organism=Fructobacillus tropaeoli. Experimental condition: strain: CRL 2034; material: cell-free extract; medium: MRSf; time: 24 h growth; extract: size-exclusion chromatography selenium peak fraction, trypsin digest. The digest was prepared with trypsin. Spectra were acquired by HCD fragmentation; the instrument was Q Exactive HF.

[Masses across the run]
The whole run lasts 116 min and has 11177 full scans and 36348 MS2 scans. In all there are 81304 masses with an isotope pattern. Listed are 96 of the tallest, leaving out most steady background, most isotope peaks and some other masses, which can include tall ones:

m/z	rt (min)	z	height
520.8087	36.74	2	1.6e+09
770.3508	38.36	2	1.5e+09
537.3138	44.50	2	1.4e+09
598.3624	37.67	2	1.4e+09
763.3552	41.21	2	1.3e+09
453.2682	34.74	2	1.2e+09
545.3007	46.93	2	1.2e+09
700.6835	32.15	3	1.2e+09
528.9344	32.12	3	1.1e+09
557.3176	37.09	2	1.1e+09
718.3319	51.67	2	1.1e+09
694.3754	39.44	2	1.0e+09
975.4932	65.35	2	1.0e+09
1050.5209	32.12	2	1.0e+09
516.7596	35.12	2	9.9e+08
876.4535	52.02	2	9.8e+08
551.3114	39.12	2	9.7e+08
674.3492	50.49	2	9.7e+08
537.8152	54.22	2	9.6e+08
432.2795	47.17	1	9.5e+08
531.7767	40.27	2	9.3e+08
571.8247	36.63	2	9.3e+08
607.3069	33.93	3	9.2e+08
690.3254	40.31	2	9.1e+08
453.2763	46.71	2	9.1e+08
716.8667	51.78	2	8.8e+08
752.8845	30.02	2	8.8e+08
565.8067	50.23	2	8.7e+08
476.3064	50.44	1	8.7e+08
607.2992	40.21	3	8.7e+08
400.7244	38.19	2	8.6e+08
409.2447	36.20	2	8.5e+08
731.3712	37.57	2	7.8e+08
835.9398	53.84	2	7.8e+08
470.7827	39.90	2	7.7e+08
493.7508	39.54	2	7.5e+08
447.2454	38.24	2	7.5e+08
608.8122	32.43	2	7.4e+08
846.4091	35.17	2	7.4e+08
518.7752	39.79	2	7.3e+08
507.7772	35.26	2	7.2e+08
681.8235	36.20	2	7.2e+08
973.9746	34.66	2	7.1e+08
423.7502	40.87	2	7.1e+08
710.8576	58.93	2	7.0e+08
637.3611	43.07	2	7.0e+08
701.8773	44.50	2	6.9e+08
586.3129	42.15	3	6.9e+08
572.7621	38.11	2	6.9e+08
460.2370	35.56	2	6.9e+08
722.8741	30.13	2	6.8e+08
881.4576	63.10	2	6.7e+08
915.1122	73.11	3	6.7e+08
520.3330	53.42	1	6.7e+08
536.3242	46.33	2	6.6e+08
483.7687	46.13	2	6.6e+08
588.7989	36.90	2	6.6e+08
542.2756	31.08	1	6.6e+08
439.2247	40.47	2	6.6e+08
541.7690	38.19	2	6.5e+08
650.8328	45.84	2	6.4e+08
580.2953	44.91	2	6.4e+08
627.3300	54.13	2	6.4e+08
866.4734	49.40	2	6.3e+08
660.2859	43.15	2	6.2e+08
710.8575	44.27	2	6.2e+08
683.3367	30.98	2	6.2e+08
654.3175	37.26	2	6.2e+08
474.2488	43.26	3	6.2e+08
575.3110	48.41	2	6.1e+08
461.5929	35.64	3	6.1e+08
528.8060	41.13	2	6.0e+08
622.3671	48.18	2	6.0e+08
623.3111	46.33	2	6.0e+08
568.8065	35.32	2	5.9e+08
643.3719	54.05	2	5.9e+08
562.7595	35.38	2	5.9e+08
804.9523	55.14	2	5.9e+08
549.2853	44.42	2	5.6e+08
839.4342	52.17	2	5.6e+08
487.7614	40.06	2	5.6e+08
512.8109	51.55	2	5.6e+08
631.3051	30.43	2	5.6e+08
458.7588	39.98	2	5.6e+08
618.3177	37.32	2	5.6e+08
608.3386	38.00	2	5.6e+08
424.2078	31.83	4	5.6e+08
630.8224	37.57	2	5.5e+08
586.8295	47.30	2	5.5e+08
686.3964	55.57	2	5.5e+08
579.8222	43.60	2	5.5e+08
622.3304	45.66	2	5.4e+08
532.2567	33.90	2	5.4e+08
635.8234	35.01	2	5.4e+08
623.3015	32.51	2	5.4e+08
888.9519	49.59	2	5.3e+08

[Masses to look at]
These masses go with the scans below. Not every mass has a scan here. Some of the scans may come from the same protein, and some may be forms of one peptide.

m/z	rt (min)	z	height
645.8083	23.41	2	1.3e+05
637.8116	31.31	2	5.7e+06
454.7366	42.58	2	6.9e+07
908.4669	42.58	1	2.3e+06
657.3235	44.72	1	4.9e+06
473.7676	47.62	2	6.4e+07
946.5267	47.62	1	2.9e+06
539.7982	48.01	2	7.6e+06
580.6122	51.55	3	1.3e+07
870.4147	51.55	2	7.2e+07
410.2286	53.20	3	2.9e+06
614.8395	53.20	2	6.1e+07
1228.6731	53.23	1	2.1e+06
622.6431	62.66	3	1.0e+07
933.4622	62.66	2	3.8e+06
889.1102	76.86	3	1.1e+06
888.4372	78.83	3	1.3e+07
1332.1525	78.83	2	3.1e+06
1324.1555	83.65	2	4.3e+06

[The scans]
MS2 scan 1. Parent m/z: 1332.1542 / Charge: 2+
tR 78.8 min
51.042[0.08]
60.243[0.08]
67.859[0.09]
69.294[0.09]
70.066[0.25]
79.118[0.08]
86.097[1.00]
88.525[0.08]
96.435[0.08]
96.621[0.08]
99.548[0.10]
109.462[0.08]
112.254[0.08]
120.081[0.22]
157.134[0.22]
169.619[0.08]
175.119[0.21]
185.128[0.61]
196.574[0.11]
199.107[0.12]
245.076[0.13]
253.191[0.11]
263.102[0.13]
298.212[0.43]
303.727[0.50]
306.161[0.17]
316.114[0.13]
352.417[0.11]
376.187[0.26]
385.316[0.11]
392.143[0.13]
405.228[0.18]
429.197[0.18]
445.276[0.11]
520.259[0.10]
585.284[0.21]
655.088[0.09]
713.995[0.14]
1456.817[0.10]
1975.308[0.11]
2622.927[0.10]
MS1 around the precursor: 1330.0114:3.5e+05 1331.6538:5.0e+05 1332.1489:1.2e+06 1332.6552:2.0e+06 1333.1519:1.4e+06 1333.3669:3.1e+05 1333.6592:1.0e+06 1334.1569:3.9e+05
Ranking:
- ALLFDEPTSALDPEM[+15.9949]IGDVLDVMR, probable
Matched peaks: 70.066: imm(P); 86.097: imm(L/I); 120.081: imm(F); 157.134: a2; 175.119: y1; 185.128: b2; 199.107: internal PT; 245.076: internal DE; 263.102: internal FD; 298.212: b3; 306.161: y2; 376.187: internal LFD; 392.143: internal FDE; 405.228: y3; 445.276: b4; 520.259: y4; 585.284: internal PTSALD

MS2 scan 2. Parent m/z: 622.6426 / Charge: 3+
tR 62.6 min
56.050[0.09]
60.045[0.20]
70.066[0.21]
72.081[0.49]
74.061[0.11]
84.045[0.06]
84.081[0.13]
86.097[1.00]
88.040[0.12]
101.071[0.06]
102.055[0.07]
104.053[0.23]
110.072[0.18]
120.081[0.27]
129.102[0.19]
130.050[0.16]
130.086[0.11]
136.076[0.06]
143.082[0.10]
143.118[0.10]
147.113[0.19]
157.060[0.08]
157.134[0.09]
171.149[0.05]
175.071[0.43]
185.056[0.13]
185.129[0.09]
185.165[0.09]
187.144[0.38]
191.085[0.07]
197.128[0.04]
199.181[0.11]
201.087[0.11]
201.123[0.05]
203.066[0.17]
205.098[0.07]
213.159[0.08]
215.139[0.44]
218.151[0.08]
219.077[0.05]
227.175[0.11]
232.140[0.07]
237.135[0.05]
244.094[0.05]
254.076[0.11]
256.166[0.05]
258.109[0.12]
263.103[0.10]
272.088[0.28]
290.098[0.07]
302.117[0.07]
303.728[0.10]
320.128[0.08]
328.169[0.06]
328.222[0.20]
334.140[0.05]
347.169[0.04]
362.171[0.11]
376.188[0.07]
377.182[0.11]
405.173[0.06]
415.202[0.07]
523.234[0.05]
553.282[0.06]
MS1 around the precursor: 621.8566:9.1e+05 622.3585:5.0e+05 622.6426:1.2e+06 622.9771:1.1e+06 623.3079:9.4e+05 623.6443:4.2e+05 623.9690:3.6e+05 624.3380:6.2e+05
Ranking:
- DSSMTLLVVTHEMGFAK, probable
Matched peaks: 60.045: imm(S); 72.081: imm(V); 74.061: y1++; 84.045: imm(E-H2O); 84.081: imm(K-NH3); 86.097: imm(L/I); 88.040: a1; 102.055: imm(E); 104.053: imm(M); 110.072: imm(H); 120.081: imm(F); 129.102: y1-H2O; 130.086: y1-NH3; 147.113: y1; 175.071: a2; 185.056: b2-H2O; 185.165: internal LV-CO; 187.144: internal TL-CO; 197.128: internal TL-H2O; 199.181: internal LL-CO; 201.123: y2-NH3; 203.066: b2; 205.098: internal GF; 213.159: internal LV; 215.139: internal TL; 218.151: y2; 227.175: internal LL; 272.088: b3-H2O; 290.098: b3; 302.117: internal SMT-H2O; 320.128: internal SMT; 328.222: internal TLL; 553.282: y5

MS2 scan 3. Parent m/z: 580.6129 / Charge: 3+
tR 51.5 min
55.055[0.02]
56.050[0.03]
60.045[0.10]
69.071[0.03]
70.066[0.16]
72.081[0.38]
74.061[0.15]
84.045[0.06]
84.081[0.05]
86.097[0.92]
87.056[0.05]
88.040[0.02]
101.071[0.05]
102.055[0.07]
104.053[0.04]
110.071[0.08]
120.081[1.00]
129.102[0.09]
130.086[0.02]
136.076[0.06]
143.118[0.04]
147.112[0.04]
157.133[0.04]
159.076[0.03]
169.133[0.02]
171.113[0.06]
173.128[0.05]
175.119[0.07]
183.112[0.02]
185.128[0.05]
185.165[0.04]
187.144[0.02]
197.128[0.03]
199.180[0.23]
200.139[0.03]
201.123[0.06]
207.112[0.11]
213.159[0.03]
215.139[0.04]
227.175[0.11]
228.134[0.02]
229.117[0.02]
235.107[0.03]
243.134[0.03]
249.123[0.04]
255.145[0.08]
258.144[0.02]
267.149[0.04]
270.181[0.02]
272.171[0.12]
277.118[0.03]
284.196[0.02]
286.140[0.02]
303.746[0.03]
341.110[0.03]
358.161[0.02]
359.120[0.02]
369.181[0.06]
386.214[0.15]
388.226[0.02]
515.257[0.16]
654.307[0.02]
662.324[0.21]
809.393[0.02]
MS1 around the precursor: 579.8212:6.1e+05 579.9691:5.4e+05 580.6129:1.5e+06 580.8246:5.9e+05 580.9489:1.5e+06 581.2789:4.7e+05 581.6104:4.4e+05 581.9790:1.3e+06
Ranking:
- ILEDNSTASFFENPR, confident
Matched peaks: 60.045: imm(S); 70.066: imm(P); 74.061: imm(T); 84.045: imm(E-H2O); 86.097: imm(L/I); 87.056: imm(N); 88.040: imm(D); 102.055: imm(E); 120.081: imm(F); 159.076: internal AS; 175.119: y1; 199.180: a2; 207.112: internal SF-CO; 215.139: internal LE-CO; 227.175: b2; 235.107: internal SF; 243.134: internal LE; 249.123: y4-H2O++; 255.145: y2-NH3; 272.171: y2; 277.118: internal FE; 341.110: internal EDN-H2O; 358.161: internal LED; 359.120: internal EDN; 386.214: y3; 515.257: y4; 654.307: b6-H2O; 662.324: y5; 809.393: y6

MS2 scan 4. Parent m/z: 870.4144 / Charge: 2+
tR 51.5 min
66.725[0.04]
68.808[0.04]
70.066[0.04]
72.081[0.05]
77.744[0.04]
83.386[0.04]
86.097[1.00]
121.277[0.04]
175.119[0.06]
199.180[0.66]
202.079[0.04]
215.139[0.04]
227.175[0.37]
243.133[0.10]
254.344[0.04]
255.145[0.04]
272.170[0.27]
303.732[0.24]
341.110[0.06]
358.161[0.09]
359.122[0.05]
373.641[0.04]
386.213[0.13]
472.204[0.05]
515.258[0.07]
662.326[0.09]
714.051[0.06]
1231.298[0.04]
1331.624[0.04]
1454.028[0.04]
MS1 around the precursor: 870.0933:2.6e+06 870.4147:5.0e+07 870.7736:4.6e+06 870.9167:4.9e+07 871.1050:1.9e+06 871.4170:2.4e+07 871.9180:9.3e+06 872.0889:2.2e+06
The same neutral mass as scan 3, at another charge and at about the same time. Shared peaks include that scan's b2, y1, y2, y3, y4 and y5.
Ranking:
- ILEDNSTASFFENPR, probable
Matched peaks: 70.066: imm(P); 86.097: imm(L/I); 175.119: y1; 199.180: a2; 215.139: internal LE-CO; 227.175: b2; 243.133: internal LE; 255.145: y2-NH3; 272.170: y2; 341.110: internal EDN-H2O; 358.161: internal LED; 359.122: internal EDN; 386.213: y3; 472.204: internal LEDN; 515.258: y4; 662.326: y5

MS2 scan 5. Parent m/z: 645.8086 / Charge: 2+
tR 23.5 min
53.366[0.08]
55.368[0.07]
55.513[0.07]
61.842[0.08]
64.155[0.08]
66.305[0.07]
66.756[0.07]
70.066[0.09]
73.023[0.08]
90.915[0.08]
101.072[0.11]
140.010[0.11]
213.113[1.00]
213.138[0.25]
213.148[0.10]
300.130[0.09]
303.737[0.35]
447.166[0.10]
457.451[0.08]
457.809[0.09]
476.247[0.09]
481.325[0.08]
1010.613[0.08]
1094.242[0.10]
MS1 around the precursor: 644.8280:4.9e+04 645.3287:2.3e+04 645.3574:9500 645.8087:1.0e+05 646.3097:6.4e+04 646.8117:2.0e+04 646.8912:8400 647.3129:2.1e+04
Ranking:
- ANNM[+15.9949]PSALSGGQK, probable
Matched peaks: 70.066: imm(P); 101.072: imm(Q); 300.130: b3; 447.166: b4; 476.247: y5

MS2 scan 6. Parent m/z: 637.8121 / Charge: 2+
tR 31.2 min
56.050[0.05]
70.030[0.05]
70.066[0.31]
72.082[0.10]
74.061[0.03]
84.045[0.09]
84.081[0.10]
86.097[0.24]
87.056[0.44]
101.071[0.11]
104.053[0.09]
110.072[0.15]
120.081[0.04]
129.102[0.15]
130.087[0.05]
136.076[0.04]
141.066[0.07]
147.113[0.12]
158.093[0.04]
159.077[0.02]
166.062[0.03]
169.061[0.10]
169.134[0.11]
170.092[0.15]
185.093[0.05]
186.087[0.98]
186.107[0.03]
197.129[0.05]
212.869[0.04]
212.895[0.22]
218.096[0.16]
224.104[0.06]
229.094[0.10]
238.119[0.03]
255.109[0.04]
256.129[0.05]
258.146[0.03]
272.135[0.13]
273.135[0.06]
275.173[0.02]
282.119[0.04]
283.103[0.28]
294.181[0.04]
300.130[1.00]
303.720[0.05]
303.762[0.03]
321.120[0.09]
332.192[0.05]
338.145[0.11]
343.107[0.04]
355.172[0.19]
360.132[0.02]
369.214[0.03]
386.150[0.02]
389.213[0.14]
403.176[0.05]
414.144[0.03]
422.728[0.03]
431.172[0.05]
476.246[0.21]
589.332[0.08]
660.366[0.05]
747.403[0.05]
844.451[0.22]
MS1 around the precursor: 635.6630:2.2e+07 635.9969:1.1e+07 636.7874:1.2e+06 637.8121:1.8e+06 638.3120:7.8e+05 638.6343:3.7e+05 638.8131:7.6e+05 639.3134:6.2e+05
Compared with scan 5, this peptide measures about 15.99 Da lighter. Recurring here: that scan's b3 and y5. Shifted by that mass: that scan's b4 to 431.172.
Ranking:
- ANNMPSALSGGQK, confident
Matched peaks: 70.066: imm(P); 84.045: imm(Q-NH3); 84.081: imm(K-NH3); 86.097: imm(L/I); 87.056: imm(N); 101.071: imm(Q); 104.053: imm(M); 129.102: y1-H2O; 130.087: y1-NH3; 141.066: internal SA-H2O; 147.113: y1; 158.093: a2; 159.077: internal SA; 169.061: b2-NH3; 185.093: internal PS; 186.087: b2; 229.094: internal NN; 238.119: internal PSA-H2O; 256.129: internal PSA; 258.146: y2-NH3; 272.135: a3; 275.173: y2; 282.119: b3-H2O; 283.103: b3-NH3; 300.130: b3; 332.192: y3; 360.132: internal NNM; 369.214: internal PSAL; 389.213: y4; 403.176: a4; 414.144: b4-NH3; 422.728: y9++; 431.172: b4; 476.246: y5; 589.332: y6; 660.366: y7; 747.403: y8; 844.451: y9

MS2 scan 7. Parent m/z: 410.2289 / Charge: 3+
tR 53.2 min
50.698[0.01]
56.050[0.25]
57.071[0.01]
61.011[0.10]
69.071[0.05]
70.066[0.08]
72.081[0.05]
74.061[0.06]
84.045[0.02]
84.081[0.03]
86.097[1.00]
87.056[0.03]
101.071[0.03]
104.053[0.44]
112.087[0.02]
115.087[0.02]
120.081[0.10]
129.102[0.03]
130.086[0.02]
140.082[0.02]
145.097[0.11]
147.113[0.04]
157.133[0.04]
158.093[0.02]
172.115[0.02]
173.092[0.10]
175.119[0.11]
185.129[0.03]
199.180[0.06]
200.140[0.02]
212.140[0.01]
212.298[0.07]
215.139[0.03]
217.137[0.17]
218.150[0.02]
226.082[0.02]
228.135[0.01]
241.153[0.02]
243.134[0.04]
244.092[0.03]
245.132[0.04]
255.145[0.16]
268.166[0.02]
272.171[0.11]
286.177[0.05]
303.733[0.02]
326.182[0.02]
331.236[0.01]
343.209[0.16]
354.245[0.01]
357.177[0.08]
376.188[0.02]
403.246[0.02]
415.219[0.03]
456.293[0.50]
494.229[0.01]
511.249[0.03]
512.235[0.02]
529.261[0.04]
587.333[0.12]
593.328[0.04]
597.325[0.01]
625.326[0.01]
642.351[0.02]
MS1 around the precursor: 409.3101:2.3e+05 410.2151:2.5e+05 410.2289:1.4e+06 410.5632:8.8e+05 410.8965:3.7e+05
Ranking:
- TALENIMLAPR, confident
Matched peaks: 70.066: imm(P); 74.061: a1; 84.045: imm(E-H2O); 86.097: imm(L/I); 87.056: imm(N); 104.053: imm(M); 112.087: imm(R-NH3); 145.097: a2; 157.133: internal AL-CO; 158.093: y1-NH3; 173.092: b2; 175.119: y1; 185.129: internal AL; 200.140: internal NI-CO; 215.139: internal LE-CO; 217.137: internal IM-CO; 226.082: internal EN-H2O; 228.135: internal NI; 243.134: internal LE; 244.092: internal EN; 245.132: internal IM; 255.145: y2-NH3; 268.166: b3-H2O; 272.171: y2; 286.177: b3; 326.182: y3-NH3; 343.209: y3; 357.177: internal LEN; 415.219: b4; 456.293: y4; 511.249: b5-H2O; 512.235: b5-NH3; 529.261: b5; 587.333: y5; 642.351: b6

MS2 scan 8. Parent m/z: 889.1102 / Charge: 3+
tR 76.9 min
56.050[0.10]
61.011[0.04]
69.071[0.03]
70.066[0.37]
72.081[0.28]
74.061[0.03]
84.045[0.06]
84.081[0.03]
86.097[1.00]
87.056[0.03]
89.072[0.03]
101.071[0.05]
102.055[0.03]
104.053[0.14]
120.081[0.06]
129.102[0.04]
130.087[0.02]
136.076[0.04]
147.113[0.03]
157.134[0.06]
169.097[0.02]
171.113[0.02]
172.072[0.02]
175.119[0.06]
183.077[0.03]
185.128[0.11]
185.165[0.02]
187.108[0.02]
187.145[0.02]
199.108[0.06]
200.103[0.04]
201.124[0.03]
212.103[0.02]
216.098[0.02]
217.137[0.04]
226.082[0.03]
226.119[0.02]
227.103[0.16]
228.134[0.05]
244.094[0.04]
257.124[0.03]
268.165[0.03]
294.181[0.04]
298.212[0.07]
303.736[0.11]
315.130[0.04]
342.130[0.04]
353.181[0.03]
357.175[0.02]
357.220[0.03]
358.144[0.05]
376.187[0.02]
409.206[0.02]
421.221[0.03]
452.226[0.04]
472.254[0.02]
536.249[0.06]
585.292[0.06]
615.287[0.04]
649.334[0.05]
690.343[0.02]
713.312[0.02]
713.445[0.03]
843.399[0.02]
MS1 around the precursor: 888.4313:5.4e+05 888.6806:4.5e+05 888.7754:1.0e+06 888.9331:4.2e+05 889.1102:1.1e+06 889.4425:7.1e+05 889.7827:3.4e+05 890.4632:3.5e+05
Ranking: no peptide assigned

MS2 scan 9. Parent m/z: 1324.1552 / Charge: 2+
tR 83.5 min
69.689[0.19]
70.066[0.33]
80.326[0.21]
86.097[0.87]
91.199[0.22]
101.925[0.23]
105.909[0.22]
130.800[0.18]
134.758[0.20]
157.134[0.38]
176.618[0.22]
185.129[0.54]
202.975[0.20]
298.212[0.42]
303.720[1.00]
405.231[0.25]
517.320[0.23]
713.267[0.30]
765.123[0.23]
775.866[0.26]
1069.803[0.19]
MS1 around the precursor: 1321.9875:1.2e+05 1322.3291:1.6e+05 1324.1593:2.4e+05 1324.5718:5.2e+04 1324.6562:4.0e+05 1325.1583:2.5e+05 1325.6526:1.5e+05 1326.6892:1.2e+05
Relative to scan 1, this peptide measures about 16.00 Da lighter. Shared peaks include scan 1's b2, b3 and y3.
Ranking:
- ALLFDEPTSALDPEMIGDVLDVMR, possible
Matched peaks: 70.066: imm(P); 86.097: imm(L/I); 157.134: a2; 185.129: b2; 298.212: b3; 405.231: y3

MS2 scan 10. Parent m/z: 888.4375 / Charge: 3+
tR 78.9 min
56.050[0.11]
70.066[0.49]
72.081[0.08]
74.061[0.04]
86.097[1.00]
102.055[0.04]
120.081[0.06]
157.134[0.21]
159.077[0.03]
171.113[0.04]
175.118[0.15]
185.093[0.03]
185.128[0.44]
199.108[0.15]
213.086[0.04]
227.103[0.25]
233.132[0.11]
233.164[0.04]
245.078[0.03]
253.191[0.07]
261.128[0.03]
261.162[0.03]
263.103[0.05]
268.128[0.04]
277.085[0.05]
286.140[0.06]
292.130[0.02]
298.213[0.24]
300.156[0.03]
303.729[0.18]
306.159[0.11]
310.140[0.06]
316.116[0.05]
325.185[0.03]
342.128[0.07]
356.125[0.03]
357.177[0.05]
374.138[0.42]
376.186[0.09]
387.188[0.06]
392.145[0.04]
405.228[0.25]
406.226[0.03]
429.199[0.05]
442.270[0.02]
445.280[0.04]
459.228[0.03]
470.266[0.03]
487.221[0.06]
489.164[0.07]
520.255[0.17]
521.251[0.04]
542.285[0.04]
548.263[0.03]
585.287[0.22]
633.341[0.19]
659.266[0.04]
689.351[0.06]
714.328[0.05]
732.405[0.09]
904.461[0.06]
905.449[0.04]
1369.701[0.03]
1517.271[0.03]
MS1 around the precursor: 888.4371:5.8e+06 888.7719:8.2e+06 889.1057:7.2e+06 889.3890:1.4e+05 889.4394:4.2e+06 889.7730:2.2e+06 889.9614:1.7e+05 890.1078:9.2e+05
The same neutral mass as scan 1, in a different charge state and at about the same time. The peaks in common include that scan's b2, b3, b4, y1, y2, y3 and y4.
Ranking:
- ALLFDEPTSALDPEM[+15.9949]IGDVLDVMR, probable
Matched peaks: 70.066: imm(P); 72.081: imm(V); 74.061: imm(T); 86.097: imm(L/I); 102.055: imm(E); 120.081: imm(F); 157.134: a2; 159.077: internal SA; 171.113: internal IG; 175.118: y1; 185.093: internal DP-CO; 185.128: b2; 199.108: internal PT; 213.086: internal DP; 227.103: internal EP; 233.132: internal M[+15.9949]I-CO; 233.164: internal LF-CO; 245.078: internal DE; 261.128: internal M[+15.9949]I; 261.162: internal LF; 263.103: internal FD; 268.128: internal PTS-H2O; 277.085: internal EM[+15.9949]; 286.140: internal PTS; 298.213: b3; 300.156: internal ALD; 306.159: y2; 342.128: internal DEP; 356.125: internal PEM[+15.9949]-H2O; 357.177: internal PTSA; 374.138: internal PEM[+15.9949]; 376.186: internal LFD; 387.188: internal SALD; 392.145: internal FDE; 405.228: y3; 445.280: b4; 459.228: internal LDVM; 487.221: internal PEM[+15.9949]I; 489.164: internal DPEM[+15.9949]; 520.255: y4; 585.287: internal PTSALD; 633.341: y5; 659.266: internal PEM[+15.9949]IGD; 689.351: b6; 732.405: y6; 904.461: y8

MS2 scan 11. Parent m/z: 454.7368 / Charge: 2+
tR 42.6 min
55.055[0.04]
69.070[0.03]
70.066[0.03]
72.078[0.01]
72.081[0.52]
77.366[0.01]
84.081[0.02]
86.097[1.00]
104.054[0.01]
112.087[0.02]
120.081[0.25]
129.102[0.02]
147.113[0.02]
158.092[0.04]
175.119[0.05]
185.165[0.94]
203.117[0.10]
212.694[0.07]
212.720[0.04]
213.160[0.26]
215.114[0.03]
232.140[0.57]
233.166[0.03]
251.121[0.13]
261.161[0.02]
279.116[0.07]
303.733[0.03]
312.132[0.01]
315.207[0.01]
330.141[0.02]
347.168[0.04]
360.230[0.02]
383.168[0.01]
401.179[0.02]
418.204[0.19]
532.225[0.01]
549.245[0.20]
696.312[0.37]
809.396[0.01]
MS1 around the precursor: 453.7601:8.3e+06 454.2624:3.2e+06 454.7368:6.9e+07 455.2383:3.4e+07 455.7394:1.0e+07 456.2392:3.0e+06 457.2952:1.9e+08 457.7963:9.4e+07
Ranking:
- VIFMADGR, confident
Matched peaks: 72.081: imm(V); 86.097: imm(L/I); 104.054: imm(M); 112.087: imm(R-NH3); 120.081: imm(F); 158.092: y1-NH3; 175.119: y1; 185.165: a2; 213.160: b2; 215.114: y2-NH3; 232.140: y2; 233.166: internal IF-CO; 251.121: internal FM-CO; 261.161: internal IF; 279.116: internal FM; 330.141: y3-NH3; 347.168: y3; 360.230: b3; 401.179: y4-NH3; 418.204: y4; 549.245: y5; 696.312: y6; 809.396: y7

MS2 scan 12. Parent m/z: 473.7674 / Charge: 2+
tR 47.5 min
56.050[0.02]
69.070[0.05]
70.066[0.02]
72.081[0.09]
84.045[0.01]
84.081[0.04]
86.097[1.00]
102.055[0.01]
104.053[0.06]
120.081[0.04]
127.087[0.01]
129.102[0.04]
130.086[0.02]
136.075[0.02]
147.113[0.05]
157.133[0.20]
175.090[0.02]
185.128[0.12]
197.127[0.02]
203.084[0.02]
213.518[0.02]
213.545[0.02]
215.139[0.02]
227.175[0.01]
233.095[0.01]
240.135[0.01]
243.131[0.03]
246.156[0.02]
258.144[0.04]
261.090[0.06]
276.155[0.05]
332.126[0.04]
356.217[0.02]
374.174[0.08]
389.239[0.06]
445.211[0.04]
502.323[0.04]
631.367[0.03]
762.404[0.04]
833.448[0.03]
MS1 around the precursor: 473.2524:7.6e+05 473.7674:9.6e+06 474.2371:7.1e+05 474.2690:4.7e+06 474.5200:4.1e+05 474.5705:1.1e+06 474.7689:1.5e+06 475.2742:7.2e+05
Ranking:
- IAMELLEK, confident
Matched peaks: 84.045: imm(E-H2O); 84.081: imm(K-NH3); 86.097: imm(L/I); 102.055: imm(E); 104.053: imm(M); 129.102: y1-H2O; 130.086: y1-NH3; 147.113: y1; 157.133: a2; 175.090: internal AM-CO; 185.128: b2; 203.084: internal AM; 215.139: internal EL-CO; 227.175: internal LL; 233.095: internal ME-CO; 243.131: internal EL; 258.144: y2-H2O; 261.090: internal ME; 276.155: y2; 332.126: internal AME; 356.217: internal ELL; 374.174: internal MEL; 389.239: y3; 445.211: b4; 502.323: y4; 631.367: y5; 762.404: y6; 833.448: y7

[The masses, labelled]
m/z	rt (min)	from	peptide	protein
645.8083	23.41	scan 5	ANNM[+15.9949]PSALSGGQK	ATPase component (GlnQ) (A0A3F3HG97)
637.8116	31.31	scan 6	ANNMPSALSGGQK	ATPase component (GlnQ) (A0A3F3HG97)
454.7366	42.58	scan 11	VIFMADGR	ATPase component (GlnQ) (A0A3F3HG97)
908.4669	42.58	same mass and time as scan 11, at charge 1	VIFMADGR	ATPase component (GlnQ) (A0A3F3HG97)
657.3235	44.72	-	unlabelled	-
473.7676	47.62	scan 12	IAMELLEK	ATPase component (GlnQ) (A0A3F3HG97)
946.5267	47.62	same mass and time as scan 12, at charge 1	IAMELLEK	ATPase component (GlnQ) (A0A3F3HG97)
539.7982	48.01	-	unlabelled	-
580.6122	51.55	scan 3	ILEDNSTASFFENPR	ATPase component (GlnQ) (A0A3F3HG97)
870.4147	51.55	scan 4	ILEDNSTASFFENPR	ATPase component (GlnQ) (A0A3F3HG97)
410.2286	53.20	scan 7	TALENIMLAPR	ATPase component (GlnQ) (A0A3F3HG97)
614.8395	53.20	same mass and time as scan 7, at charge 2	TALENIMLAPR	ATPase component (GlnQ) (A0A3F3HG97)
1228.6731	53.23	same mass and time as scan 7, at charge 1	TALENIMLAPR	ATPase component (GlnQ) (A0A3F3HG97)
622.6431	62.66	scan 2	DSSMTLLVVTHEMGFAK	ATPase component (GlnQ) (A0A3F3HG97)
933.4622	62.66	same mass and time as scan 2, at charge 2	DSSMTLLVVTHEMGFAK	ATPase component (GlnQ) (A0A3F3HG97)
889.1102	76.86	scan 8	unlabelled	-
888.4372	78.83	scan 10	ALLFDEPTSALDPEM[+15.9949]IGDVLDVMR	ATPase component (GlnQ) (A0A3F3HG97)
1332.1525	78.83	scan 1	ALLFDEPTSALDPEM[+15.9949]IGDVLDVMR	ATPase component (GlnQ) (A0A3F3HG97)
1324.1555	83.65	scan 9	ALLFDEPTSALDPEMIGDVLDVMR (uncertain)	ATPase component (GlnQ) (A0A3F3HG97), if the peptide is right

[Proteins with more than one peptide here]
- Scans 1, 2, 3, 4, 5, 6, 7, 10, 11 and 12: 7 peptides of ATPase component (GlnQ) (FTRO_0041770, A0A3F3HG97). These scans cover residues 95-105, 118-125, 132-144, 159-182, 187-203 and 209-231 of its 245 residues. Scan 9 may belong here too.